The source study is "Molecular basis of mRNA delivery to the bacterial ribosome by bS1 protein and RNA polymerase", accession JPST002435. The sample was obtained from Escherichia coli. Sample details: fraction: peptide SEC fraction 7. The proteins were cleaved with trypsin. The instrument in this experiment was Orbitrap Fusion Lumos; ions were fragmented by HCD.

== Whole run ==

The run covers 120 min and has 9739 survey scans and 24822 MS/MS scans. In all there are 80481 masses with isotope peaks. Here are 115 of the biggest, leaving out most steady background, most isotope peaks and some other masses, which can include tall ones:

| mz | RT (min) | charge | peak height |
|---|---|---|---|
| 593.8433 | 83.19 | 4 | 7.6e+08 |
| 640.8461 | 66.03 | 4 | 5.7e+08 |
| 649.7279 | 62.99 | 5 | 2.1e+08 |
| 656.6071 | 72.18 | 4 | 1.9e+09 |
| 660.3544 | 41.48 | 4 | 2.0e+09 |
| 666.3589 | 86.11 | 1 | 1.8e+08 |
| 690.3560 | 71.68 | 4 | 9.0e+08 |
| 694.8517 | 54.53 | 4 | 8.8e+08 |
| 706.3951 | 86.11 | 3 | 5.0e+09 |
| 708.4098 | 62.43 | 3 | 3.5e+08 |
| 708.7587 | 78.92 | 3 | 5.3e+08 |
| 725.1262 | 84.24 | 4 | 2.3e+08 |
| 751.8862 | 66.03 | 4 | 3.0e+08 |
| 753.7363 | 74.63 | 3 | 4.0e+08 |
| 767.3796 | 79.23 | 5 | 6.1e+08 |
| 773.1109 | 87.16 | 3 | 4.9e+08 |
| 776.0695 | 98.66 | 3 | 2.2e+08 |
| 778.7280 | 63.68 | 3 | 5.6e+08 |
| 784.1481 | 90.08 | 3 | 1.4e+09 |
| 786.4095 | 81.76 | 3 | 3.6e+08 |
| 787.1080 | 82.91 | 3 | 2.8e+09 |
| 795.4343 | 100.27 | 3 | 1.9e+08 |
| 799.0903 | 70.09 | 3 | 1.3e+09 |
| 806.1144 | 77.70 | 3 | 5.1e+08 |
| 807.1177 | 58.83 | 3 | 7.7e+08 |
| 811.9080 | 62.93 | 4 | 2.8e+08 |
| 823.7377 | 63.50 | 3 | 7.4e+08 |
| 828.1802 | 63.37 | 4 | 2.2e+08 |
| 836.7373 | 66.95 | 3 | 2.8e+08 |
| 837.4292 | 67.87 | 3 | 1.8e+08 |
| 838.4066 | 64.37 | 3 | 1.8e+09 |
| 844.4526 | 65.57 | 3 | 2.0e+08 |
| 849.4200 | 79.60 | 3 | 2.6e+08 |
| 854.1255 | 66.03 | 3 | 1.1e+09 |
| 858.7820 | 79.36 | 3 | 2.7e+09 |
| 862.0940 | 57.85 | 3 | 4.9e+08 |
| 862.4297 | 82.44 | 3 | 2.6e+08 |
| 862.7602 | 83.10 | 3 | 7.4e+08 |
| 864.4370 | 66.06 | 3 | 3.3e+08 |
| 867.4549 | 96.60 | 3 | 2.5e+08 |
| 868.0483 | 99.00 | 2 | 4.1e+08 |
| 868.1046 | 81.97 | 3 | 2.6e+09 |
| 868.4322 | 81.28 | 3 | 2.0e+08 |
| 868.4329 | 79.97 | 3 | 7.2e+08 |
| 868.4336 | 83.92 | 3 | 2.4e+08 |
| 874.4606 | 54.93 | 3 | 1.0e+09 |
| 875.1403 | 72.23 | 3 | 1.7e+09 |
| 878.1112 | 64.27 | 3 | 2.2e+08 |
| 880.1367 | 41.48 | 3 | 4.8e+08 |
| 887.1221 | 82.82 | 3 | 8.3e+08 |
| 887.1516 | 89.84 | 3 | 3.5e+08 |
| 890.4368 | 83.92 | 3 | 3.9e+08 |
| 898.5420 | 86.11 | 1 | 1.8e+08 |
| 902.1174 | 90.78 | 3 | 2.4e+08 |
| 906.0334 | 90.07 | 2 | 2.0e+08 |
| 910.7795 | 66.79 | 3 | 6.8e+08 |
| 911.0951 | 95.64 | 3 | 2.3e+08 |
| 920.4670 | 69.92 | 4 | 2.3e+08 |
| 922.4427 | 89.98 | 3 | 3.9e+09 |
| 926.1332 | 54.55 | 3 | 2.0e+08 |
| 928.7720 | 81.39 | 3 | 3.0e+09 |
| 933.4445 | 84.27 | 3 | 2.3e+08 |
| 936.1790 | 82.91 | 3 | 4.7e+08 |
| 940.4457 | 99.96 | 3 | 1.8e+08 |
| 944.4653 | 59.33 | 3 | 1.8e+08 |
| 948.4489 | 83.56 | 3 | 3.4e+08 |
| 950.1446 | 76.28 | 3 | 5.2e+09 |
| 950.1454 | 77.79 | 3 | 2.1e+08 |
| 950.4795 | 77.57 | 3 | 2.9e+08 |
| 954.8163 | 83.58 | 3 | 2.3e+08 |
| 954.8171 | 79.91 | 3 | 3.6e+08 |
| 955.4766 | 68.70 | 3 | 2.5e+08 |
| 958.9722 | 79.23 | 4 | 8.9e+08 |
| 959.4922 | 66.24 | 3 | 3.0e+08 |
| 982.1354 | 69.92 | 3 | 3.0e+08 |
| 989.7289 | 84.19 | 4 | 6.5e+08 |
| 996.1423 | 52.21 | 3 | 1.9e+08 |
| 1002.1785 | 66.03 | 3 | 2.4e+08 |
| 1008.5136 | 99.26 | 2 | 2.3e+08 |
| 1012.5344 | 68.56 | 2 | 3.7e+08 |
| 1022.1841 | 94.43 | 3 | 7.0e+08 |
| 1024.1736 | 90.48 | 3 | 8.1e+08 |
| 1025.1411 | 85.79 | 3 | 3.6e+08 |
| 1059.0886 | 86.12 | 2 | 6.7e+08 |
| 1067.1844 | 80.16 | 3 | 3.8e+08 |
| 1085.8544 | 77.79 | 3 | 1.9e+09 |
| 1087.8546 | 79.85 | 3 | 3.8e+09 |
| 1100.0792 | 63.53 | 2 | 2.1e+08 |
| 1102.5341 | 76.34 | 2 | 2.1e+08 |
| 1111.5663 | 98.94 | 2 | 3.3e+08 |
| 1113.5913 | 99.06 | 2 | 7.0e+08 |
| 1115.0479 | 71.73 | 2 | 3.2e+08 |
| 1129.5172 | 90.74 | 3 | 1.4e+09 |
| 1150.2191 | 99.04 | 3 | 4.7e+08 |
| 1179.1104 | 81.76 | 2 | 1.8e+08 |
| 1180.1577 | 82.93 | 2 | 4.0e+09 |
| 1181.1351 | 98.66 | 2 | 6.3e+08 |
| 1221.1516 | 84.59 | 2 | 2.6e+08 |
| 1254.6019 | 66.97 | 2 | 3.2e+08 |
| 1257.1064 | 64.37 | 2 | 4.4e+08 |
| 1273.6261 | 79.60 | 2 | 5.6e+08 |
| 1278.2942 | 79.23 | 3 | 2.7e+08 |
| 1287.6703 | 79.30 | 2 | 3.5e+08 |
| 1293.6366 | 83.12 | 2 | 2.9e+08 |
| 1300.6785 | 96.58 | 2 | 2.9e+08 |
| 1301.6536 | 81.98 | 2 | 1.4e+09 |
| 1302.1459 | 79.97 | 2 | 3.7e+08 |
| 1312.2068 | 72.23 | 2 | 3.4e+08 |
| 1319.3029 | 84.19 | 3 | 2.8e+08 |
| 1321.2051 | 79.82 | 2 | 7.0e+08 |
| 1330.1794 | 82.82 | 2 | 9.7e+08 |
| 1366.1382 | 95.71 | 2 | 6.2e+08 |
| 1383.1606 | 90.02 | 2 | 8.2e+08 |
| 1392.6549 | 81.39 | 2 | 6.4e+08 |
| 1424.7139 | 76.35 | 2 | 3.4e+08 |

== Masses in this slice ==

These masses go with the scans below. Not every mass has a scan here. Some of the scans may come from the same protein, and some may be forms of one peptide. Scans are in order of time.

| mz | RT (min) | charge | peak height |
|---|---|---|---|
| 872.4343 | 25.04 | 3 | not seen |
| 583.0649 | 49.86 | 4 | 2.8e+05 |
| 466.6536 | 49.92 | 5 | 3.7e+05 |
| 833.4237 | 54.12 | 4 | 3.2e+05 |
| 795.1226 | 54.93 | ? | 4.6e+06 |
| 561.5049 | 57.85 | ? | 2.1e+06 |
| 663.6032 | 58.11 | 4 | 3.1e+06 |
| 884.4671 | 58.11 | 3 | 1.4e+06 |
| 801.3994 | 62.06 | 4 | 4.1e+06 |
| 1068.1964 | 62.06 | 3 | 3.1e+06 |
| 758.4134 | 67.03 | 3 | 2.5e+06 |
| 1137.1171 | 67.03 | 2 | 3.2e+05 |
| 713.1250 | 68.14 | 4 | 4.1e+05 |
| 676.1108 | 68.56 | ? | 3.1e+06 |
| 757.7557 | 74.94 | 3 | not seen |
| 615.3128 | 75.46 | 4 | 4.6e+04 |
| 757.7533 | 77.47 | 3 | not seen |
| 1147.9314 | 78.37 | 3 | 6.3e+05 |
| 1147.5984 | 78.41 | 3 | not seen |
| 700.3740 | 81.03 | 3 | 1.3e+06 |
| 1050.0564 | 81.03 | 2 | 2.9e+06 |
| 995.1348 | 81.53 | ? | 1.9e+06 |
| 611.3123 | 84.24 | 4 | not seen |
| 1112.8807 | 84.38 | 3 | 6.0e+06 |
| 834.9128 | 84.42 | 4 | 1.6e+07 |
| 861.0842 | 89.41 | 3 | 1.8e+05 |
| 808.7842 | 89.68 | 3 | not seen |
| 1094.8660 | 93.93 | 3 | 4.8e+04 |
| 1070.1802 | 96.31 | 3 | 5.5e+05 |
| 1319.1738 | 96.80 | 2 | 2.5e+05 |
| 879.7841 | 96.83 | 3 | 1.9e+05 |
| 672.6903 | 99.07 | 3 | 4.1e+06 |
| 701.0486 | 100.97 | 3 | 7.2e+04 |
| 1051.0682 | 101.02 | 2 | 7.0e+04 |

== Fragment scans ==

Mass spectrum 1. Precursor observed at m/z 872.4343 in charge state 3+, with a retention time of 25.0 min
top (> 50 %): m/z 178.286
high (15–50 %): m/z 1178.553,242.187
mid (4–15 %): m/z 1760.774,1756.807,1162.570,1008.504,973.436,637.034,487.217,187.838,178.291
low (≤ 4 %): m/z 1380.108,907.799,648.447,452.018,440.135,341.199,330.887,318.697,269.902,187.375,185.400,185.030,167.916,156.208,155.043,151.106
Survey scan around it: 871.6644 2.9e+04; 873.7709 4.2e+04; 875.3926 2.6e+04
What each peak is: nothing assigned
Proposed sequence: no confident match

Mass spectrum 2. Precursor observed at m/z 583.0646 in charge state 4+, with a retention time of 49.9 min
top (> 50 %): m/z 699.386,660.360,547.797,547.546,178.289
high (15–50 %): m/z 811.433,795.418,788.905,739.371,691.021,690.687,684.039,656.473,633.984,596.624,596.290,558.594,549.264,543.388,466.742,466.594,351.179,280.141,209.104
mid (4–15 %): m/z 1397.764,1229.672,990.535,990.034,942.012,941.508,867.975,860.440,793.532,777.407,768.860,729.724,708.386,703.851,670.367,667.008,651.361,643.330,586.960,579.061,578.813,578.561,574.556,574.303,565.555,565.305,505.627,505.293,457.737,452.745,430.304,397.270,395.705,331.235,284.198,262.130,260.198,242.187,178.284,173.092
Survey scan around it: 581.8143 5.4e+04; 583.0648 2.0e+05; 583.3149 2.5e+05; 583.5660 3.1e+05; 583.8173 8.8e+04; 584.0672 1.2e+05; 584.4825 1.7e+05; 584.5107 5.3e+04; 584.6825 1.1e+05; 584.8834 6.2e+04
What each peak is: {"y19++++ 13C": 547.797, "y12++": 699.386, "y19++++": 547.546, "y17+++": 660.360, "y18+++": 684.039, "b4+": 351.179, "b3+": 280.141, "y5+": 543.388, "b16+++ 13C": 596.624, "b15+++": 558.594, "b19+++ 13C": 691.021, "b9++": 466.742, "b8+": 795.418, "y12+++": 466.594, "b16+++": 596.290, "y6+": 656.473, "internal AH": 209.104, "b17+++": 633.984, "b19+++": 690.687, "y14++": 811.433, "b18+++": 667.008, "precursor-NH3++++": 578.813, "y19+++": 729.724, "b8-H2O+": 777.407, "b3-H2O+": 262.130, "y20++++": 565.305, "y3+": 331.235, "y16++ 13C": 942.012, "y12+": 1397.764, "b14++": 768.860, "y4+": 430.304, "precursor-NH3++++ 13C": 579.061, "y17++ 13C": 990.535, "b9-H2O++": 457.737, "y20++++ 13C": 565.555, "y2-H2O+": 242.187, "y7+": 793.532, "y16++": 941.508, "y15++": 867.975, "internal LVA": 284.198, "y7++": 397.270, "precursor-H2O++++": 578.561, "y17++": 990.034, "y10+": 1229.672, "b7+": 708.386, "y2+": 260.198}
Proposed sequence: AAHAPFISHPAEFC[Carbamidomethyl]HLLVALK
Probability: 99%
From: Pimeloyl-[acyl-carrier protein] methyl ester esterase (bioH, P13001)

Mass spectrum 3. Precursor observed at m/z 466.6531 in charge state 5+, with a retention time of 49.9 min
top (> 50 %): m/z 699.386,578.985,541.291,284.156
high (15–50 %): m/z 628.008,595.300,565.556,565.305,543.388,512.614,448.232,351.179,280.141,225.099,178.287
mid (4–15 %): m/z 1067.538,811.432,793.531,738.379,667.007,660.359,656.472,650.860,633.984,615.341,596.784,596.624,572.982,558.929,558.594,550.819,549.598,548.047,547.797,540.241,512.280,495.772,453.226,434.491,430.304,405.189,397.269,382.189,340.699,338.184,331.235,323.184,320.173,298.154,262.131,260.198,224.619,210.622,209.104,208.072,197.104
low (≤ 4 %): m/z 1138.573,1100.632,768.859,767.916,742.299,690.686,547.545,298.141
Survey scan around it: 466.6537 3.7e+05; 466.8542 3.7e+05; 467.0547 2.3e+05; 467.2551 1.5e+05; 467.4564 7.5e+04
Same neutral mass as scan 2, in a different charge state and at about the same time. Recurring here: scan 2's y4+, y5+, y6+, y7+, y7++, y12++, y14++ and y17+++.
What each peak is: {"y15+++": 578.985, "y12++": 699.386, "y14+++": 541.291, "b6+": 595.300, "b4+": 351.179, "b3+": 280.141, "internal SH": 225.099, "y13+++ 13C": 512.614, "y16+++": 628.008, "b5+": 448.232, "y5+": 543.388, "b6++": 298.154, "y13+++": 512.280, "internal AH": 209.104, "internal HAPF": 453.226, "y4+": 430.304, "y6+": 656.472, "y3+": 331.235, "internal ISH": 338.184, "y2+": 260.198, "y11++": 650.860, "internal ISH-H2O": 320.173, "b15+++ 13C": 558.929, "b17+++": 633.984, "y17+++": 660.359, "a4+": 323.184, "b5++": 224.619, "b15+++": 558.594, "y14++": 811.432, "internal SH-CO": 197.104, "y10++": 615.341, "b18+++": 667.007, "b3-H2O+": 262.131, "y7++": 397.269, "y7+": 793.531, "y9++": 550.819, "internal PAEFC[Carbamidomethyl]H": 742.299, "internal PAE": 298.141, "b19+++": 690.686, "y13++": 767.916, "y9+": 1100.632, "b14++": 768.859}
Proposed sequence: AAHAPFISHPAEFC[Carbamidomethyl]HLLVALK
Probability: 99%
From: Pimeloyl-[acyl-carrier protein] methyl ester esterase (bioH, P13001)

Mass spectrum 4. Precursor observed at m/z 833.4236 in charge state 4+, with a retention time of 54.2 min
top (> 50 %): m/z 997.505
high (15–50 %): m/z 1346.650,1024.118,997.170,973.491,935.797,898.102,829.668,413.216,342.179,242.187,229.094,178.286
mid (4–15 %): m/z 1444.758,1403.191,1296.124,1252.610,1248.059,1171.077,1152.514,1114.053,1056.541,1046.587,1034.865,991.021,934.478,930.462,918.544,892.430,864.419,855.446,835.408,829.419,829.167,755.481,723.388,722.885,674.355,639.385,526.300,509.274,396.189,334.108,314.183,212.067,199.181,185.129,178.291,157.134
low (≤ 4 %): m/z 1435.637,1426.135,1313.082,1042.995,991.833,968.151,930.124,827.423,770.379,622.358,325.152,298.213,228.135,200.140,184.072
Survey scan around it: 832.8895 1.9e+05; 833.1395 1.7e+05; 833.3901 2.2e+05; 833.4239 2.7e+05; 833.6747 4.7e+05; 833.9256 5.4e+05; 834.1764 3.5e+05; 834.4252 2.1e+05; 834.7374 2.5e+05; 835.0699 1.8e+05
What each peak is: {"y25+++ 13C": 997.505, "y25+++": 997.170, "y23+++": 935.797, "b3+": 342.179, "b2+": 229.094, "y22+++": 898.102, "y24+++": 973.491, "b4+": 413.216, "y22++": 1346.650, "precursor-NH3++++ 13C2": 829.668, "y21+++": 864.419, "y6+": 755.481, "b5+": 526.300, "y21++": 1296.124, "precursor-NH3++++ 13C": 829.419, "y20+++": 835.408, "y26+++": 1034.865, "b2-NH3+": 212.067, "b4-NH3+": 396.189, "y15++": 934.478, "b5-NH3+": 509.274, "internal IA": 185.129, "precursor-NH3++++": 829.167, "y16++": 991.021, "y20++": 1252.610, "internal IA-CO": 157.134, "y19++": 1171.077, "y10++": 674.355, "y17++": 1056.541, "a3+": 314.183, "y23++": 1403.191, "y13++": 855.446, "y11++ 13C": 723.388, "y11+": 1444.758, "y7+": 918.544, "y18++": 1114.053, "y11++": 722.885, "b6+": 639.385, "b3-NH3+": 325.152, "internal NI": 228.135, "b6-NH3+": 622.358, "y3-NH3++": 200.140, "internal IAI": 298.213}
Proposed sequence: NNIAIITSYNDMLSAHQPYEHYPEIIRK
Probability: 99%
From: Phosphogluconate dehydratase (edd, P0ADF7)

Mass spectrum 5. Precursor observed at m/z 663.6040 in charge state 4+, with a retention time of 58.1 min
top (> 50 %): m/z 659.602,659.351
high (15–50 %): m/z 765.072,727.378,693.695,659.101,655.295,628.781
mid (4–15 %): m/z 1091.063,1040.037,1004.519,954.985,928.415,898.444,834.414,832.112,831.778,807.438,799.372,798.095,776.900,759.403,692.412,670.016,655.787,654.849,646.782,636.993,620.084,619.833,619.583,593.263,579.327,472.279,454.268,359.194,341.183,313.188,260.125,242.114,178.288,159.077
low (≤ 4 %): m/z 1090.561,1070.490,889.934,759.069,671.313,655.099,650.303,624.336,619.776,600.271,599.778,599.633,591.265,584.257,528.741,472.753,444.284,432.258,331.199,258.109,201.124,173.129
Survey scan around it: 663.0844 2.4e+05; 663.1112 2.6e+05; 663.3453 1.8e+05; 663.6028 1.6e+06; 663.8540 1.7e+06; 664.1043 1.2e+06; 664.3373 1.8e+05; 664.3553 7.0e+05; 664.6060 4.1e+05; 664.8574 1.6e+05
What each peak is: {"precursor-NH3++++": 659.351, "precursor-NH3++++ 13C": 659.602, "y21+++": 765.072, "precursor-H2O++++": 659.101, "y20+++": 727.378, "y19+++": 693.695, "y22+++": 798.095, "b4-H2O+": 341.183, "b3+": 260.125, "y23+++ 13C": 832.112, "y17++": 954.985, "y18+++": 670.016, "b3-H2O+": 242.114, "y7+": 807.438, "b4+": 359.194, "y17+++": 636.993, "y16++": 898.444, "y20++ 13C": 1091.063, "y23+++": 831.778, "y15++": 834.414, "y5+": 579.327, "b2+": 159.077, "y14++": 776.900, "b5+": 472.279, "y6+": 692.412, "b5-H2O+": 454.268, "y19++": 1040.037, "y18++": 1004.519, "internal TV-CO": 173.129, "y16-NH3++": 889.934, "y20++": 1090.561, "y8++": 472.753, "a4+": 331.199, "internal TV": 201.124, "a5+": 444.284}
Proposed sequence: TGTVLTAVLQDHGTLAEHDIYIAGR
Probability: 99%
From: NAD(P)H-flavin reductase (fre, P0AEN3)

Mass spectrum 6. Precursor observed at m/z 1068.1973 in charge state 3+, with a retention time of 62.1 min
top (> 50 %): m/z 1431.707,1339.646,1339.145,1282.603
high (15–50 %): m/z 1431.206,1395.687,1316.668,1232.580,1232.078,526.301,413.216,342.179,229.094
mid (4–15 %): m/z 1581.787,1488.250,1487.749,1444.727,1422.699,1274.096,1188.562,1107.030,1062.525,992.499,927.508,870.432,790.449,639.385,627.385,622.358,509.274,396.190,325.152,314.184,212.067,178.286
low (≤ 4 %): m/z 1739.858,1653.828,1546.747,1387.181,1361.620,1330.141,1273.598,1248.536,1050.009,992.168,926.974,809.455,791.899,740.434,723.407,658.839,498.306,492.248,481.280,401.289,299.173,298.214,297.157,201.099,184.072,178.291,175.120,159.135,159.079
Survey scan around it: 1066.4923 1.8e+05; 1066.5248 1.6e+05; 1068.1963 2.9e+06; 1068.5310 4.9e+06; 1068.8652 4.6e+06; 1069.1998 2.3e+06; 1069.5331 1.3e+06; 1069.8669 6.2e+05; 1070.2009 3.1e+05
Against scan 4, this peptide measures about 128.10 Da lighter. Recurring here: scan 4's b2+, b3+, b4+, b5+ and b6+. Moved by the same mass, divided by the ion's charge: that scan's y6+ to 627.385 (y5+ here), y7+ to 790.449 (y6+ here), y11+ to 1316.668 (y10+ here), y11++ to 658.839 (y10++ here), y15++ to 870.432 (y14++ here).
What each peak is: {"y22++ 13C": 1339.646, "y24++ 13C": 1431.707, "y22++": 1339.145, "y21++": 1282.603, "b2+": 229.094, "b3+": 342.179, "y24++": 1431.206, "b4+": 413.216, "y20++ 13C": 1232.580, "y23++": 1395.687, "y10+": 1316.668, "b5+": 526.301, "y20++": 1232.078, "y19++": 1188.562, "y5+": 627.385, "precursor-NH3+++": 1062.525, "y25++ 13C": 1488.250, "b4-NH3+": 396.190, "b6+": 639.385, "b5-NH3+": 509.274, "y18++": 1107.030, "b2-NH3+": 212.067, "y11+": 1444.727, "b6-NH3+": 622.358, "y6+": 790.449, "y21-NH3++": 1274.096, "b3-NH3+": 325.152, "y24-NH3++": 1422.699, "y14++": 870.432, "y12+": 1581.787, "y25++": 1487.749, "a3+": 314.184, "y7+": 927.508, "a5+": 498.306, "b7+": 740.434, "y1+": 175.120, "y23-NH3++": 1387.181, "y15++": 926.974, "y22-H2O++": 1330.141, "y17++": 1050.009, "y14+": 1739.858, "internal NIA": 299.173, "y25+++": 992.168, "y21-H2O++": 1273.598, "internal IAI": 298.214, "b7-NH3+": 723.407, "y10++": 658.839, "b8-H2O+": 809.455, "y3+": 401.289, "a2+": 201.099}
Proposed sequence: NNIAIITSYNDMLSAHQPYEHYPEIIR
Probability: 99%
From: Phosphogluconate dehydratase (edd, P0ADF7)

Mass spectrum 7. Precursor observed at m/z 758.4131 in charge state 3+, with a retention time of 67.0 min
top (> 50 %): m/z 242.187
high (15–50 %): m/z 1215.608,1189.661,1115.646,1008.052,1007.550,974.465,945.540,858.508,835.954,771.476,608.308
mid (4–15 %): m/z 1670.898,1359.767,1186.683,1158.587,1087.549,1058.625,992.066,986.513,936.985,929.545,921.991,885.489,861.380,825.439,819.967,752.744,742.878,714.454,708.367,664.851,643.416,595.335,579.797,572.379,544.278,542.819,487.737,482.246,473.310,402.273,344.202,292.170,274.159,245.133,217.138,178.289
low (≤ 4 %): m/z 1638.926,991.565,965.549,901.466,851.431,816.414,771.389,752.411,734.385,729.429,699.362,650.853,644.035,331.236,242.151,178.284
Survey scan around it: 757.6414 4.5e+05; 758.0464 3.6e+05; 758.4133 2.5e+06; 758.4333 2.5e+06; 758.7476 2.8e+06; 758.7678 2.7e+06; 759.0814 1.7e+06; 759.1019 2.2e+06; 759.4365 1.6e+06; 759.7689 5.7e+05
What each peak is: {"y2-H2O+": 242.187, "y11+": 945.540, "y9+": 771.476, "b8+": 974.465, "b11+": 1215.608, "y10+": 858.508, "b11++": 608.308, "y13+": 1115.646, "b9++": 544.278, "b10++": 579.797, "b12++": 664.851, "b9+": 1087.549, "b13++": 708.367, "b7+": 861.380, "b10+": 1158.587, "y8+": 714.454, "b14-H2O++": 742.878, "y7+": 643.416, "y6+": 572.379, "b8++": 487.737, "y5+": 473.310, "y4+": 402.273, "y12+": 1058.625, "y14+": 1186.683, "precursor-NH3+++": 752.744, "b13-H2O++": 699.362, "b17++": 851.431, "y3+": 331.236, "b15-H2O++": 771.389, "internal LAG": 242.151, "precursor-H2O+++": 752.411}
Proposed sequence: RLM[Oxidation]EEEGILAGISSGAAVAAALK
Probability: 99%
From: Cysteine synthase A (cysK, P0ABK6)

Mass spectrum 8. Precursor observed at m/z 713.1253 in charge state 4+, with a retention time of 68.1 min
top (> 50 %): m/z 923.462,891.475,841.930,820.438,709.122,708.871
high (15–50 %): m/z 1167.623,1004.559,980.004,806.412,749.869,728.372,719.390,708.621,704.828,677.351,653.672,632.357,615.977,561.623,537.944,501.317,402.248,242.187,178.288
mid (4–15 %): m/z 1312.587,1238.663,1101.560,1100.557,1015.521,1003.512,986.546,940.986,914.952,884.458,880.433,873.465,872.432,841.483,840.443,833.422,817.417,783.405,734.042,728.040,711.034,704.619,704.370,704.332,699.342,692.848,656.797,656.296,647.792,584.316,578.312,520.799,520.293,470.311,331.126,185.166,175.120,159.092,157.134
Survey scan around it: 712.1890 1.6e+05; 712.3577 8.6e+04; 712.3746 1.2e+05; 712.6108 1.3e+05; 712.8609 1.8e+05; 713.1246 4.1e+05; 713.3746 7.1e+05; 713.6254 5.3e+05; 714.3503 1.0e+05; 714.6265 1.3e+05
What each peak is: {"b16++": 841.930, "b17++": 923.462, "y8+": 891.475, "y7+": 820.438, "precursor-NH3++++ 13C": 709.122, "precursor-NH3++++": 708.871, "b14++": 749.869, "y6+": 719.390, "y4+": 501.317, "precursor-H2O++++": 708.621, "b19+++": 677.351, "y5+": 632.357, "y9+": 1004.559, "b15++": 806.412, "b18+++": 653.672, "b16+++": 561.623, "b18++": 980.004, "b17+++": 615.977, "y10+": 1167.623, "b15+++": 537.944, "y3+": 402.248, "b13++": 692.848, "b19++": 1015.521, "b20+++": 711.034, "y9-H2O+": 986.546, "b10++": 578.312, "b16-NH3++": 833.422, "b21-H2O++": 1100.557, "y1+": 175.120, "y10++": 584.316, "b9++": 520.799, "b17-NH3++": 914.952, "y11+": 1238.663, "y8-H2O+": 873.465, "internal NES": 331.126}
Proposed sequence: RKNESQLALDGGDNLAYIATSMVNLR
Probability: 99%
From: Peptide chain release factor 3 (prfC, P0A7I6)

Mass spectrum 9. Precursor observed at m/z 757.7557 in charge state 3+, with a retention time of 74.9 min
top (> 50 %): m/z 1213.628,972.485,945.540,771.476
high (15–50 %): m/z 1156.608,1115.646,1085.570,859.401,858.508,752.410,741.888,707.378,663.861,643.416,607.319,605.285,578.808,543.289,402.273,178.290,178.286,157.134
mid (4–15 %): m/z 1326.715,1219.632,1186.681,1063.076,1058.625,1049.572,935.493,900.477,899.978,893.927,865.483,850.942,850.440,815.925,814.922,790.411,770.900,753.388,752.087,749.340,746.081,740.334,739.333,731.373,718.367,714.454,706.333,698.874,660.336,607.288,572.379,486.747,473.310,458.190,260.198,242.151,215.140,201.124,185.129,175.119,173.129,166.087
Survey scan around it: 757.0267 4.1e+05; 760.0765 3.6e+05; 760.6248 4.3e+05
What each peak is: {"y11+": 945.540, "y9+": 771.476, "b11+": 1213.628, "b8+": 972.485, "y10+": 858.508, "y13+": 1115.646, "b12++": 663.861, "b9+": 1085.570, "b9++": 543.289, "b10++": 578.808, "b11++": 607.319, "b10+": 1156.608, "b7+": 859.401, "b13++": 707.378, "y7+": 643.416, "y4+": 402.273, "b14-H2O++": 741.888, "internal LA-CO": 157.134, "y5+": 473.310, "y8+": 714.454, "y6+": 572.379, "b18++ 13C": 900.477, "b8++": 486.747, "y14+": 1186.681, "b17++ 13C": 850.942, "b12+": 1326.715, "b18++": 899.978, "b19++": 935.493, "b17++": 850.440, "internal LAG": 242.151, "y12+": 1058.625, "b22++": 1063.076, "y2+": 260.198, "b3++": 201.124, "b16++": 814.922, "internal LA": 185.129, "y22-NH3++": 1049.572}
Proposed sequence: RLMEEE[Methyl]GILAGISSGAAVAAALK
Probability: 25%
Next best: RLMEE[Methyl]EGILAGISSGAAVAAALK - 25%; RLME[Methyl]EEGILAGISSGAAVAAALK - 25%; R[Methyl]LMEEEGILAGISSGAAVAAALK - 15%
From: Cysteine synthase A (cysK, P0ABK6)

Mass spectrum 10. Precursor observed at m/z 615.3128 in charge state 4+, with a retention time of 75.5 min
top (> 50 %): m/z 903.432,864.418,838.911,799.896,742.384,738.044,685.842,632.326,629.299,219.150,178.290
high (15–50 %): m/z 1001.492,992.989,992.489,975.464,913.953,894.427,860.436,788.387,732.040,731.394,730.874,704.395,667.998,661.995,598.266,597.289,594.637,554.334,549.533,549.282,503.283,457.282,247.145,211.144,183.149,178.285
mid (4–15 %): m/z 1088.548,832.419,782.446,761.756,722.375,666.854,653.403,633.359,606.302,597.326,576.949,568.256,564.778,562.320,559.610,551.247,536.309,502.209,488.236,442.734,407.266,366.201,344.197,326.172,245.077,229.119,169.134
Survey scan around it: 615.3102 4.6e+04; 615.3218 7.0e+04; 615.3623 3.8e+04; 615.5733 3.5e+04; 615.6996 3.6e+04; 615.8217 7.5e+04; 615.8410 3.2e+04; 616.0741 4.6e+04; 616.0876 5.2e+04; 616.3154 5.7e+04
What each peak is: {"b14++": 864.418, "b11++": 685.842, "b10++": 629.299, "y5+": 632.326, "b12++": 742.384, "b13++": 799.896, "y8+": 975.464, "y6+": 731.394, "y4+": 503.283, "b15++": 913.953, "y7+": 860.436, "b7++": 442.734, "b9++": 564.778, "y6++": 366.201, "y8++": 488.236, "y9+": 1088.548, "b2+": 229.119}
Proposed sequence: LDRDIRDPM[Oxidation]ELLDEVENELK
Probability: 99%
From: Peptide chain release factor 3 (prfC, P0A7I6)

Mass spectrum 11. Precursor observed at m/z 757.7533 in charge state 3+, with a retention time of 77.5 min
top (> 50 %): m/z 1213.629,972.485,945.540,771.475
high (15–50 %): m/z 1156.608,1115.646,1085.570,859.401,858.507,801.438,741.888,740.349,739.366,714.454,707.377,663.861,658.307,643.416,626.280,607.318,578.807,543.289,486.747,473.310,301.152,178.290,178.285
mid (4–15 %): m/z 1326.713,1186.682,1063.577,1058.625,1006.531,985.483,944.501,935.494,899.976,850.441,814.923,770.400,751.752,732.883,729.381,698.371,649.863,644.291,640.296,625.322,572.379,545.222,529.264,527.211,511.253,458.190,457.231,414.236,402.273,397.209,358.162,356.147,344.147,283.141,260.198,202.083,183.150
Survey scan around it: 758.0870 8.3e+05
What each peak is: {"y11+": 945.540, "b11+": 1213.629, "y9+": 771.475, "b8+": 972.485, "y10+": 858.507, "y13+": 1115.646, "b11++": 607.318, "b12++": 663.861, "b9++": 543.289, "b10++": 578.807, "b9+": 1085.570, "b13++": 707.377, "b7+": 859.401, "b10+": 1156.608, "y8+": 714.454, "b14-H2O++": 741.888, "y5+": 473.310, "y7+": 643.416, "b8++": 486.747, "y6+": 572.379, "b16++": 814.923, "y14+": 1186.682, "y4+": 402.273, "b17++": 850.441, "b21++": 1006.531, "b13-H2O++": 698.371, "b18++": 899.976, "precursor-H2O+++": 751.752, "y12+": 1058.625, "b15-H2O++": 770.400, "b19++": 935.494, "y2+": 260.198, "b12+": 1326.713}
Proposed sequence: RLME[Methyl]EEGILAGISSGAAVAAALK
Probability: 25%
Next best: RLMEEE[Methyl]GILAGISSGAAVAAALK - 25%; RLMEE[Methyl]EGILAGISSGAAVAAALK - 25%; R[Methyl]LMEEEGILAGISSGAAVAAALK - 15%
From: Cysteine synthase A (cysK, P0ABK6)

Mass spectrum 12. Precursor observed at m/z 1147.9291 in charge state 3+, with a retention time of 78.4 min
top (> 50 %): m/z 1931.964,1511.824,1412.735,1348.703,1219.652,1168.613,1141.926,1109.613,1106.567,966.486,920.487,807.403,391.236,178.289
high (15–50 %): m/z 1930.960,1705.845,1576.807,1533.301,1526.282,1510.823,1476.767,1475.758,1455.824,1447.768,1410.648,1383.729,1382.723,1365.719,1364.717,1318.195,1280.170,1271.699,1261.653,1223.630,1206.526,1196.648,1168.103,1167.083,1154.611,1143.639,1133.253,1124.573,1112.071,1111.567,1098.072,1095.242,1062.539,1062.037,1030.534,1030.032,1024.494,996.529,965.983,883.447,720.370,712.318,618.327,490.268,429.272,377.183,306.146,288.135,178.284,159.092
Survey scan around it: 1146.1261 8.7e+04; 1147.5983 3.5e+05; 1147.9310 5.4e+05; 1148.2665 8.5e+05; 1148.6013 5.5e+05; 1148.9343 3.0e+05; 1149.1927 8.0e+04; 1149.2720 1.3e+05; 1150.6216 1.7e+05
What each peak is: nothing assigned
Proposed sequence: no peptide assigned

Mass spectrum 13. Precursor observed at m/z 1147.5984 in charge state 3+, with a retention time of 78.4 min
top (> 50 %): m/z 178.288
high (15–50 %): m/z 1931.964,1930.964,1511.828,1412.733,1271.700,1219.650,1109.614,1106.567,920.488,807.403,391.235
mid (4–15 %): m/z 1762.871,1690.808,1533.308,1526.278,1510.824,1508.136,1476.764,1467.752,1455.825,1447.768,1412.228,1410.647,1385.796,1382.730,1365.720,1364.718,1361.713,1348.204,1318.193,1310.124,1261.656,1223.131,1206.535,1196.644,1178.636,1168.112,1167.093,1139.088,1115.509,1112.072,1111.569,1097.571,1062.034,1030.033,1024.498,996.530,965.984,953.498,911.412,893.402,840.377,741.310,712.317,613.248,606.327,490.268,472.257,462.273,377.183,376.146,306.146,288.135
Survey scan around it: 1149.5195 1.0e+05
What each peak is: {"y9+": 1106.567, "y10+": 1219.650, "y25++ 13C": 1412.733, "y17+ 13C": 1931.964, "y8+": 920.488, "y3+": 391.235, "b11+": 1109.614, "b14+ 13C": 1511.828, "y7+": 807.403, "y17+": 1930.964, "b4+": 377.183, "b14+": 1510.824, "b22++": 1168.112, "b21++ 13C": 1112.072, "b10+": 996.530, "b3-H2O+": 288.135, "y17++": 965.984, "b13+": 1382.730, "y23++": 1348.204, "y25++": 1412.228, "b13-H2O+ 13C": 1365.720, "b13-H2O+": 1364.718, "y18++": 1030.033, "b12+": 1196.644, "b20++": 1062.034, "y12+": 1447.768, "b21++": 1111.569, "y15+": 1762.871, "y26-NH3++": 1467.752, "b3+": 306.146, "b5+": 490.268, "internal PAGEEE": 613.248, "b12-H2O+": 1178.636, "b5-H2O+": 472.257, "a5+": 462.273, "y5+": 606.327, "y21++": 1223.131}
Proposed sequence: ASFALQGAHLLSWKPAGEEEVLWLSNNTPFK
Probability: 99%
From: Putative glucose-6-phosphate 1-epimerase (yeaD, P39173)

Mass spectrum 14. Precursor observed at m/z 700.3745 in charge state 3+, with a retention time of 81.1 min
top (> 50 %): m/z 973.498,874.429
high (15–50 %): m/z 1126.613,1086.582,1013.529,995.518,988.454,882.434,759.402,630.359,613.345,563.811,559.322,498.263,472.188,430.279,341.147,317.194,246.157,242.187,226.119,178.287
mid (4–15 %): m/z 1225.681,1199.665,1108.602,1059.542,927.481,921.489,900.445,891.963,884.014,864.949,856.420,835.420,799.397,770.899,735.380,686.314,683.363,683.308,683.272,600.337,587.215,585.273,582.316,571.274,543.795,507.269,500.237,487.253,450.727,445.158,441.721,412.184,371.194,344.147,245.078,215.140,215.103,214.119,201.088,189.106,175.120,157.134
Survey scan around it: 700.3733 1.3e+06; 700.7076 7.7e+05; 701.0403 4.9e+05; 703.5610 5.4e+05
What each peak is: {"y8+": 874.429, "y9+": 973.498, "y6+": 630.359, "b10+": 1013.529, "y5+": 559.322, "y7+": 759.402, "y2+": 246.157, "y10+": 1086.582, "y3+": 317.194, "b9-H2O+": 882.434, "b11+": 1126.613, "y4+": 430.279, "b10-H2O+": 995.518, "b9+": 900.445, "y1+": 175.120, "internal EA": 201.088, "b8+": 799.397, "y9++": 487.253, "b12+": 1225.681, "b11-H2O+": 1108.602, "y8-H2O+": 856.420, "internal DE": 245.078, "b7+": 686.314, "internal VD": 215.103, "y10++": 543.795, "internal VDE": 344.147, "internal DEAE": 445.158, "y11+": 1199.665, "b2+": 214.119, "y11++": 600.337, "internal LT": 215.140}
Proposed sequence: VNGQTGELTLLVDEAELAAR
Probability: 99%
From: Phosphogluconate dehydratase (edd, P0ADF7)

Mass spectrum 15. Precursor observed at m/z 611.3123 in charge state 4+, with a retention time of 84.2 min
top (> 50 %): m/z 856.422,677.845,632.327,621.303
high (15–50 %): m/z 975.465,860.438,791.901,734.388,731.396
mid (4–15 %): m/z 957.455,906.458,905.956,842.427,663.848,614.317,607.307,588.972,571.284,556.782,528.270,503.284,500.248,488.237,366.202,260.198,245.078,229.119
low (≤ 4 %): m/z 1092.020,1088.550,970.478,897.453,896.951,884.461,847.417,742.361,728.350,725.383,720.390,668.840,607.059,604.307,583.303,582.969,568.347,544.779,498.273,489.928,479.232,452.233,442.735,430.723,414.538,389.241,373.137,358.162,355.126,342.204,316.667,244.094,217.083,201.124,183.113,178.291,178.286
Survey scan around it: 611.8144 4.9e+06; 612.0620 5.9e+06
Against scan 10, this peptide measures about 16.00 Da lighter. Recurring here: that scan's y4+, y5+, y6+, y6++, y7+, y8+, y8++ and y9+. Shifted by that mass, divided by the ion's charge: that scan's b9++ to 556.782, b10++ to 621.303, b11++ to 677.845, b12++ to 734.388, b13++ to 791.901.
What each peak is: {"b11++": 677.845, "b14++": 856.422, "y5+": 632.327, "b10++": 621.303, "b13++": 791.901, "b12++": 734.388, "y8+": 975.465, "y6+": 731.396, "y7+": 860.438, "y4+": 503.284, "internal DE": 245.078, "y15-H2O++": 906.458, "y6++": 366.202, "b15++": 905.956, "y5-H2O+": 614.317, "b9++": 556.782, "b2+": 229.119, "y7-H2O+": 842.427, "y2+": 260.198, "b4+": 500.248, "y8++": 488.237, "y8-H2O+": 957.455, "b14+++": 571.284, "b13+++": 528.270, "precursor-NH3++++ 13C": 607.307, "b14-H2O++": 847.417, "b12+++": 489.928, "b7++": 442.735, "b11+++": 452.233, "y9+": 1088.550, "internal DE-CO": 217.083, "b16++": 970.478, "b7+": 884.461, "b18+++": 728.350, "y9++": 544.779, "b18++": 1092.020, "y8-H2O++": 479.232, "b15+++": 604.307, "internal ENE": 373.137, "precursor-NH3++++": 607.059, "b10+++": 414.538, "y3+": 389.241, "internal EN": 244.094, "y5++": 316.667, "internal LLD": 342.204, "y7++": 430.723, "b15-H2O++ 13C": 897.453, "b11-H2O++": 668.840, "internal LDE": 358.162, "a2+": 201.124, "b12-H2O++": 725.383, "internal ENE-H2O": 355.126, "b15-H2O++": 896.951}
Proposed sequence: LDRDIRDPMELLDEVENELK
Probability: 99%
From: Peptide chain release factor 3 (prfC, P0A7I6)

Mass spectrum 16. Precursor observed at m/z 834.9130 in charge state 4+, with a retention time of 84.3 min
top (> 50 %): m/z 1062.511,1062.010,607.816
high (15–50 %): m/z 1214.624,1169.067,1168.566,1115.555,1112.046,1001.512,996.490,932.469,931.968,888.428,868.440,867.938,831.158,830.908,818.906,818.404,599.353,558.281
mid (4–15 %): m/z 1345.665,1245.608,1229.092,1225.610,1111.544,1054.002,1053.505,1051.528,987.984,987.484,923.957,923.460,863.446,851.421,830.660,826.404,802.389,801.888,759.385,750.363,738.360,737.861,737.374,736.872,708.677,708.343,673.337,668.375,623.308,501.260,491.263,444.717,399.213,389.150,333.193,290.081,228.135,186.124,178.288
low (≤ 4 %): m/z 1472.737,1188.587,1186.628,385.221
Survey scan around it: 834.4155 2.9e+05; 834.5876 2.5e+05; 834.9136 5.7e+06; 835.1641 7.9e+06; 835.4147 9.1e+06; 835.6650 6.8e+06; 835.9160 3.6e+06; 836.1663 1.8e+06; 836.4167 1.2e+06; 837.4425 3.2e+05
What each peak is: {"y18++ 13C": 1062.511, "y18++": 1062.010, "b10++": 607.816, "b7+": 888.428, "y17++": 996.490, "y14++ 13C": 818.906, "b9+": 1115.555, "y20++ 13C": 1169.067, "y16++ 13C": 932.469, "y14++": 818.404, "y16++": 931.968, "y19++ 13C": 1112.046, "y15++ 13C": 868.440, "b5+": 599.353, "precursor-NH3++++ 13C": 830.908, "precursor-NH3++++ 13C2": 831.158, "b8+": 1001.512, "b9++": 558.281, "b10+": 1214.624, "y20++": 1168.566, "y15++": 867.938, "b6+": 759.385, "y19++": 1111.544, "y6+": 750.363, "b8++": 501.260, "y17-NH3++": 987.984, "y11+": 1245.608, "b7++": 444.717, "precursor-NH3++++": 830.660, "b14++": 851.421, "b15-H2O++": 923.957, "y18+++ 13C": 708.677, "y9+": 1051.528, "y13++ 13C": 737.374, "y18-NH3++ 13C": 1054.002, "y13++": 736.872, "y2+": 333.193, "y17-H2O++": 987.484, "internal LN": 228.135, "b11++": 673.337, "y16-NH3++": 923.460, "b12++ 13C": 738.360, "y18+++": 708.343, "y4+": 491.263, "y7+": 863.446, "b13++ 13C": 802.389, "internal C[Carbamidomethyl]E": 290.081, "internal MEQ": 389.150, "b12++": 737.861, "y11++": 623.308, "b13++": 801.888, "y18-NH3++": 1053.505, "b11+": 1345.665, "b21-NH3++": 1229.092, "y10+": 1188.587, "a10+": 1186.628, "y13+": 1472.737, "b3+": 385.221}
Proposed sequence: RLDTLC[Carbamidomethyl]ELNVMEQVYNLGHSTIMQSAWK
Probability: 99%
From: Carbonic anhydrase 2 (can, P61517)

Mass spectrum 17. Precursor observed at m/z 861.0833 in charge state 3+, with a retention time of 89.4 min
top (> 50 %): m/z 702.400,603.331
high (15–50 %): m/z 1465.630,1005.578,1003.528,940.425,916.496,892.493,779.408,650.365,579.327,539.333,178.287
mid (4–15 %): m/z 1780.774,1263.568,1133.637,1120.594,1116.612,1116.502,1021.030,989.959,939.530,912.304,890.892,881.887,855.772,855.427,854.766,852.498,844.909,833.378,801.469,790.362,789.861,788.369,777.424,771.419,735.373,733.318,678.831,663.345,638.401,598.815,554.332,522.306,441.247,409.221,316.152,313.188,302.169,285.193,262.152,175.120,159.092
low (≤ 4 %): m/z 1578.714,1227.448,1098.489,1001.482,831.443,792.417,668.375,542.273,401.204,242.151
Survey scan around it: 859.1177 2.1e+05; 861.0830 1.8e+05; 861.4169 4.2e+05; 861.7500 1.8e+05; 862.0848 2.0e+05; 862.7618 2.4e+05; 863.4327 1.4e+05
What each peak is: {"y5+": 603.331, "y6+": 702.400, "y9+": 1003.528, "b13+": 1465.630, "y5-CH4SO+": 539.333, "y8+": 916.496, "b7-H2O+": 650.365, "y7+": 801.469, "b6+": 554.332, "y5++": 302.169, "b10+": 1116.502, "b16+": 1780.774, "b11+": 1263.568, "b5+": 441.247, "y6-CH4SO+": 638.401, "b4+": 313.188, "y9-CH4SO+": 939.530, "internal SDL": 316.152, "a4+": 285.193, "y1+": 175.120, "imm W": 159.092, "y8-CH4SO+": 852.498, "y10+": 1116.612, "b9+": 1001.482, "b14+": 1578.714, "b7+": 668.375, "internal SDVV": 401.204, "internal IQ": 242.151, "b10-H2O+": 1098.489}
Proposed sequence: AAGIQINW[Dioxidation]DDFSDLSDVVPLM[Oxidation]AR
Probability: 85%
From: Phosphogluconate dehydratase (edd, P0ADF7)

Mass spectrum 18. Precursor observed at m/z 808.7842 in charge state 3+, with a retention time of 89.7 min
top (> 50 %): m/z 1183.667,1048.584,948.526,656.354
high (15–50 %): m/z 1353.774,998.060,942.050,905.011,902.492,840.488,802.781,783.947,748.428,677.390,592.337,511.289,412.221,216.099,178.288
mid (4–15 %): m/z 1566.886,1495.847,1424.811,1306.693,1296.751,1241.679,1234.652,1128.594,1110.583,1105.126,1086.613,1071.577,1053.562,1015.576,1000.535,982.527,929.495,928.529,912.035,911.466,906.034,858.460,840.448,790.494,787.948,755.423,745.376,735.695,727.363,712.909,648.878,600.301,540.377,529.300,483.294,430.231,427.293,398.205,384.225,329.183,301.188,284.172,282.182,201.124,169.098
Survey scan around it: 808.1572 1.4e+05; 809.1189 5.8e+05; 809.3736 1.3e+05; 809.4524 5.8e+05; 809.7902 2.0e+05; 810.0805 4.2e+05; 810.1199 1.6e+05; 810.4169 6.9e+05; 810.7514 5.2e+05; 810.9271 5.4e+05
What each peak is: {"y10+": 1183.667, "y18++": 948.526, "y5+": 656.354, "y20++": 1048.584, "y19++": 998.060, "y10++": 592.337, "b6-H2O+": 511.289, "b3+": 216.099, "y15++": 783.947, "precursor-H2O+++": 802.781, "y14++": 748.428, "y7+": 902.492, "y16++": 840.488, "y17++": 905.011, "y12++": 677.390, "y12+": 1353.774, "b5-H2O+": 412.221, "b4+": 329.183, "b5+": 430.231, "y13++": 712.909, "y6+": 755.423, "b6+": 529.300, "y13+": 1424.811, "a4+": 301.188, "y21++": 1105.126, "y8+": 1015.576, "b11+": 1000.535, "b14+": 1241.679, "y9+": 1086.613, "internal LPA": 282.182, "b12+": 1071.577, "b8-H2O+": 727.363, "b13+": 1128.594, "b9+": 858.460, "b13-H2O+": 1110.583, "y14+": 1495.847, "b8+": 745.376, "internal TV": 201.124, "internal PA": 169.098, "b10+": 929.495, "y15+": 1566.886, "y11++": 648.878, "y11+": 1296.751, "y2+": 284.172, "b9-H2O+": 840.448, "b11-H2O+": 982.527, "b12-H2O+": 1053.562}
Proposed sequence: SGALTVSEIAAAGLPALFVPFQHK
Probability: 99%
From: UDP-N-acetylglucosamine--N-acetylmuramyl-(pentapeptide) pyrophosphoryl-undecaprenol N-acetylglucosamine transferase (murG, Q8X9Y8)

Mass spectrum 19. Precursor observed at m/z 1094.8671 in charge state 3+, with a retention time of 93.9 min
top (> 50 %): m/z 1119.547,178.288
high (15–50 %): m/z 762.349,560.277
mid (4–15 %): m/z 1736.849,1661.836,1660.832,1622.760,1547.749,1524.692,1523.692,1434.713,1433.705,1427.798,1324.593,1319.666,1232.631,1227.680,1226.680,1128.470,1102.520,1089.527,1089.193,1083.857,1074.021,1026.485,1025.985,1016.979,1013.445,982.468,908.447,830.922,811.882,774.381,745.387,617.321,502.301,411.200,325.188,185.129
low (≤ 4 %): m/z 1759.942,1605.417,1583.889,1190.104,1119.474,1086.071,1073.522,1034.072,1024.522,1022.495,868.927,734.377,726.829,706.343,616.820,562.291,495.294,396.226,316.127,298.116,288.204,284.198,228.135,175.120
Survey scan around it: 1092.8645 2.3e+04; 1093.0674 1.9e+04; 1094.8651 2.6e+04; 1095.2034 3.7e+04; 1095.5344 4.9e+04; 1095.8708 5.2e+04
What each peak is: {"y9+": 1119.547, "y9++": 560.277, "b10+": 1128.470, "precursor-NH3+++ 13C": 1089.527, "y13+": 1547.749, "y11+": 1319.666, "y10+": 1232.631, "b12+": 1324.593, "y14+ 13C": 1661.836, "b14+ 13C": 1524.692, "b15+": 1622.760, "y14+": 1660.832, "y14++": 830.922, "precursor-NH3+++": 1089.193, "y12+ 13C": 1434.713, "y12+": 1433.705, "internal PVQ": 325.188, "b14+": 1523.692, "y9-NH3+": 1102.520, "y7+": 908.447, "b9+": 1013.445, "y6+": 745.387, "y13++": 774.381, "b2+": 185.129, "y4+": 502.301, "y1+": 175.120, "y8+": 1022.495, "internal NNS-H2O": 298.116, "y2+": 288.204, "b3+": 284.198, "b5+": 562.291, "b7+": 706.343, "internal VQ": 228.135, "internal PVQA": 396.226, "internal NNS": 316.127, "y10++": 616.820, "internal PVQAV": 495.294}
Proposed sequence: LAVYDGSC[Carbamidomethyl]FDPVQAVINNSLPNYNEDVLR
Probability: 99%
From: Asparagine--tRNA ligase (asnS, P0A8M0)

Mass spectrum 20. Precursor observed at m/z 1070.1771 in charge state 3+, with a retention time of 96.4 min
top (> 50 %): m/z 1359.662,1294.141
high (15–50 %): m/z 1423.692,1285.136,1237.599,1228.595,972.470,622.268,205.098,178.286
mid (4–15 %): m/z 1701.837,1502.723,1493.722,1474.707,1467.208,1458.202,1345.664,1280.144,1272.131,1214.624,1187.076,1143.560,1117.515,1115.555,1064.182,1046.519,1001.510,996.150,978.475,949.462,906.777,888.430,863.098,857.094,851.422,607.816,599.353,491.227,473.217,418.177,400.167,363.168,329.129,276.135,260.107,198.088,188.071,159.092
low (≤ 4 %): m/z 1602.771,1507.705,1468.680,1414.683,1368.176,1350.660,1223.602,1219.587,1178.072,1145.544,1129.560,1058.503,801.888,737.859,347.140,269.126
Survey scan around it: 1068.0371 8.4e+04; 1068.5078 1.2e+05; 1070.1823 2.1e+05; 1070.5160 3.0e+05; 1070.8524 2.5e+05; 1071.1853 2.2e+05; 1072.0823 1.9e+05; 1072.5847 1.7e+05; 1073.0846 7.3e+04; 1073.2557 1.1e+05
Relative to scan 16, this peptide measures about 128.11 Da lighter. The peaks in common include that scan's b8+, b9+, b10+, b10++, b11+, b12++, b13++ and b14++. Shifted by that mass: that scan's y11+ to 1117.515 (y10+ here).
What each peak is: {"b22++": 1294.141, "b23++": 1359.662, "b24++": 1423.692, "b21++": 1237.599, "y1+": 205.098, "b22-H2O++": 1285.136, "b21-H2O++": 1228.595, "y5+": 622.268, "b25++": 1467.208, "b14++": 851.422, "b10+": 1214.624, "b10++": 607.816, "b26++": 1502.723, "b11+": 1345.664, "precursor-H2O+++": 1064.182, "internal MQS-H2O": 329.129, "y2+": 276.135, "b12+": 1474.707, "b17++": 1046.519, "b9+": 1115.555, "b20++": 1187.076, "imm W": 159.092, "internal MQ": 260.107, "y3+": 363.168, "y4+": 491.227, "b19++": 1143.560, "b25-H2O++": 1458.202, "internal MQSA": 418.177, "y4-H2O+": 473.217, "b5+": 599.353, "b26-H2O++": 1493.722, "b8+": 1001.510, "y10+": 1117.515, "b14+": 1701.837, "b7+": 888.430, "y13+": 1507.705, "b20-H2O++": 1178.072, "b12++": 737.859, "b13+": 1602.771, "internal MQS": 347.140, "b13++": 801.888, "b23-H2O++": 1350.660, "b24-H2O++": 1414.683}
Proposed sequence: RLDTLC[Carbamidomethyl]ELNVMEQVYNLGHSTIMQSAW
Probability: 90%
From: Carbonic anhydrase 2 (can, P61517)

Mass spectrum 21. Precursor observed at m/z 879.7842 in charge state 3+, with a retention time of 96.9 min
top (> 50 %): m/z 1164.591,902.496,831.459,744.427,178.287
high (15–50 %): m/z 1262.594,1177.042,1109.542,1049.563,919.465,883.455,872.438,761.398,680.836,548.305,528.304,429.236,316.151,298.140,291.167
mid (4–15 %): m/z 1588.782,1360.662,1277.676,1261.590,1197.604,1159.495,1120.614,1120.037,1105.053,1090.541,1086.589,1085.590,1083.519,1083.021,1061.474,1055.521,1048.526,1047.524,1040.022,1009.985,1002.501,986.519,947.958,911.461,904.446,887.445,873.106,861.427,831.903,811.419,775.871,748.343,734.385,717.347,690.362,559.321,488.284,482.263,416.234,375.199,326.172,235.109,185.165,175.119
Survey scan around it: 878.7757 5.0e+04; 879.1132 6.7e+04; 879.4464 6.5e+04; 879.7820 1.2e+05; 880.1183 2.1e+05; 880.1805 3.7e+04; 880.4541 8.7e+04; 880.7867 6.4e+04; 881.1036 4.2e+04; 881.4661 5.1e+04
What each peak is: {"y9+": 831.459, "y8+": 744.427, "y10+": 902.496, "y12+": 1164.591, "b4+": 429.236, "b8+": 872.438, "b5+": 528.304, "b3+": 316.151, "y11+": 1049.563, "b3-H2O+": 298.140, "y17++": 883.455, "y6+": 548.305, "y3+": 291.167, "y20++": 1055.521, "internal PIDYLD": 717.347, "y9++": 416.234, "b11+": 1197.604, "b14+": 1588.782, "y13+": 1277.676, "internal PID": 326.172, "b12+": 1360.662, "y21++": 1105.053}
Proposed sequence: DTVLVENTPIDYLDFASPVSGLGSK
Probability: 99%
From: 3-octaprenyl-4-hydroxybenzoate carboxy-lyase (ubiD, P58194)

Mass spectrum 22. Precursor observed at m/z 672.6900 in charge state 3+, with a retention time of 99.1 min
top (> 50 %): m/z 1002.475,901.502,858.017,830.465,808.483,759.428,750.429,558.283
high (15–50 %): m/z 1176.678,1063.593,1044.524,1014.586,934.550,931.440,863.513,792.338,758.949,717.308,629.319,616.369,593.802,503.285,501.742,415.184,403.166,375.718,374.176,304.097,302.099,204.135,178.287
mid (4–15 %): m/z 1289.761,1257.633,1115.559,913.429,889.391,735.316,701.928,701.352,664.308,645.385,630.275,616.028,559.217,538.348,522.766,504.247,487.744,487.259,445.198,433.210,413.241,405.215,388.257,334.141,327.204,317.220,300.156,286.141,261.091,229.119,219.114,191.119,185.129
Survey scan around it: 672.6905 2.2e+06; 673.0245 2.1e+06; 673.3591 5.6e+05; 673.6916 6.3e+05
What each peak is: {"b8+": 830.465, "b9+": 901.502, "y10++": 558.283, "y11++": 593.802, "y10+": 1115.559, "y4+": 487.259}
Proposed sequence: GM[Oxidation]KGAIQKAEEIVASNPEK
Probability: 60%
From: Cysteine synthase A (cysK, P0ABK6), if the peptide is right

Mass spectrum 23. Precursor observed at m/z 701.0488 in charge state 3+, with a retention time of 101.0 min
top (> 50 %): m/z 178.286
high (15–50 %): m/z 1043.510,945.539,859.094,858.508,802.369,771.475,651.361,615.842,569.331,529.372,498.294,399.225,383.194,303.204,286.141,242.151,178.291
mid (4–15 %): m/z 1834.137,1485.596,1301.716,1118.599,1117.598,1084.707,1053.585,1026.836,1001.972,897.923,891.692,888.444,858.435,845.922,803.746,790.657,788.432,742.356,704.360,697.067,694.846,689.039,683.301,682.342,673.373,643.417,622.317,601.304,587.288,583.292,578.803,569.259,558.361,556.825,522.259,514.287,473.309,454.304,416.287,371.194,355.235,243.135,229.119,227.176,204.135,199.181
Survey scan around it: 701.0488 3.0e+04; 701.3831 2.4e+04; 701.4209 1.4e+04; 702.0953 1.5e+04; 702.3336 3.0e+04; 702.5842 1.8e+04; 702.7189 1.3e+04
Compared with scan 7, this peptide measures about 172.09 Da lighter. Recurring here: that scan's y5+, y7+, y9+, y10+ and y11+. Shifted by that mass: scan 7's b8+ to 802.369 (b7+ here), b11+ to 1043.510 (b10+ here).
What each peak is: {"y10+": 858.508, "y11+": 945.539, "y9+": 771.475, "b7+": 802.369, "b10+": 1043.510, "y7+": 643.417, "y5+": 473.309}
Proposed sequence: LMEEEGILAGISSGAAVAAALK
Probability: 90%
From: Cysteine synthase A (cysK, P0ABK6)

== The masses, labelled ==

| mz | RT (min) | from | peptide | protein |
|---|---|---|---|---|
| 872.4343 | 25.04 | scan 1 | no label | - |
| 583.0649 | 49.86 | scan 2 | AAHAPFISHPAEFC[Carbamidomethyl]HLLVALK | bioH |
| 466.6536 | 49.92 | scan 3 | AAHAPFISHPAEFC[Carbamidomethyl]HLLVALK | bioH |
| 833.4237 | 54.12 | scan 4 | NNIAIITSYNDMLSAHQPYEHYPEIIRK | edd |
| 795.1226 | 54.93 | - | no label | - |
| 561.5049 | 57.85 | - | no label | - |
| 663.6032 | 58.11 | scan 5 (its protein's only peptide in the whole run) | TGTVLTAVLQDHGTLAEHDIYIAGR | fre (rests on one peptide) |
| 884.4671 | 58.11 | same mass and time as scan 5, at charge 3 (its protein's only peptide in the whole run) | TGTVLTAVLQDHGTLAEHDIYIAGR | fre (rests on one peptide) |
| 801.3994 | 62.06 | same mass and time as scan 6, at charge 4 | NNIAIITSYNDMLSAHQPYEHYPEIIR | edd |
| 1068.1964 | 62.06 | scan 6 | NNIAIITSYNDMLSAHQPYEHYPEIIR | edd |
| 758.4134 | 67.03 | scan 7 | RLM[Oxidation]EEEGILAGISSGAAVAAALK | cysK |
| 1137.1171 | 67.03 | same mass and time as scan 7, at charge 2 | RLM[Oxidation]EEEGILAGISSGAAVAAALK | cysK |
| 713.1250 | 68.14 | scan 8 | RKNESQLALDGGDNLAYIATSMVNLR | prfC |
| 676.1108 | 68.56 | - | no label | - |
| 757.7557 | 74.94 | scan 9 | RLMEEE[Methyl]GILAGISSGAAVAAALK (site uncertain) | cysK |
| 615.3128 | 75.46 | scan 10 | LDRDIRDPM[Oxidation]ELLDEVENELK | prfC |
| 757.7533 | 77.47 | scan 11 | RLME[Methyl]EEGILAGISSGAAVAAALK (site uncertain) | cysK |
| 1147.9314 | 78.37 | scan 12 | no label | - |
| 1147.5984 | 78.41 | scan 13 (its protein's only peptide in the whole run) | ASFALQGAHLLSWKPAGEEEVLWLSNNTPFK | yeaD (rests on one peptide) |
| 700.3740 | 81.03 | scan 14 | VNGQTGELTLLVDEAELAAR | edd |
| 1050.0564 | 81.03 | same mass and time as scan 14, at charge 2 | VNGQTGELTLLVDEAELAAR | edd |
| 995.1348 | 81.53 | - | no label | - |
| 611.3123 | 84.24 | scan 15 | LDRDIRDPMELLDEVENELK | prfC |
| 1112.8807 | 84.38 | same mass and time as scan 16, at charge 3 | RLDTLC[Carbamidomethyl]ELNVMEQVYNLGHSTIMQSAWK | can |
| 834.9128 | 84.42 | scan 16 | RLDTLC[Carbamidomethyl]ELNVMEQVYNLGHSTIMQSAWK | can |
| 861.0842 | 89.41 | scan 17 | AAGIQINW[Dioxidation]DDFSDLSDVVPLM[Oxidation]AR | edd |
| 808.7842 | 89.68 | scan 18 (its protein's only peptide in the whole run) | SGALTVSEIAAAGLPALFVPFQHK | murG (rests on one peptide) |
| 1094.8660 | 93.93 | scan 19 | LAVYDGSC[Carbamidomethyl]FDPVQAVINNSLPNYNEDVLR | asnS |
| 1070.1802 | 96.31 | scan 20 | RLDTLC[Carbamidomethyl]ELNVMEQVYNLGHSTIMQSAW | can |
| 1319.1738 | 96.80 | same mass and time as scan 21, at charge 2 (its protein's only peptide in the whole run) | DTVLVENTPIDYLDFASPVSGLGSK | ubiD (rests on one peptide) |
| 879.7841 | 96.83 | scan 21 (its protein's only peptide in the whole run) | DTVLVENTPIDYLDFASPVSGLGSK | ubiD (rests on one peptide) |
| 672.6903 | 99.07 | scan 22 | GM[Oxidation]KGAIQKAEEIVASNPEK (uncertain) | cysK, if the peptide is right |
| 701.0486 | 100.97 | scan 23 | LMEEEGILAGISSGAAVAAALK | cysK |
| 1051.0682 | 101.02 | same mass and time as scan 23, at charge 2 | LMEEEGILAGISSGAAVAAALK | cysK |

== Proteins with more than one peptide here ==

- Scans 4, 6, 14 and 17: 4 peptides of Phosphogluconate dehydratase (edd, P0ADF7). These scans cover residues 66-93, 313-335 and 546-565 of its 603 residues.
- Scans 7, 9, 11 and 23: 2 peptides of Cysteine synthase A (cysK, P0ABK6). These scans cover residues 261-283 of its 323 residues. Scan 22 may belong here too.
- Scans 8, 10 and 15: 2 peptides of Peptide chain release factor 3 (prfC, P0A7I6). These scans cover residues 144-163 and 487-512 of its 529 residues.
- Scans 16 and 20: 2 peptides of Carbonic anhydrase 2 (can, P61517). These scans cover residues 142-169 of its 220 residues.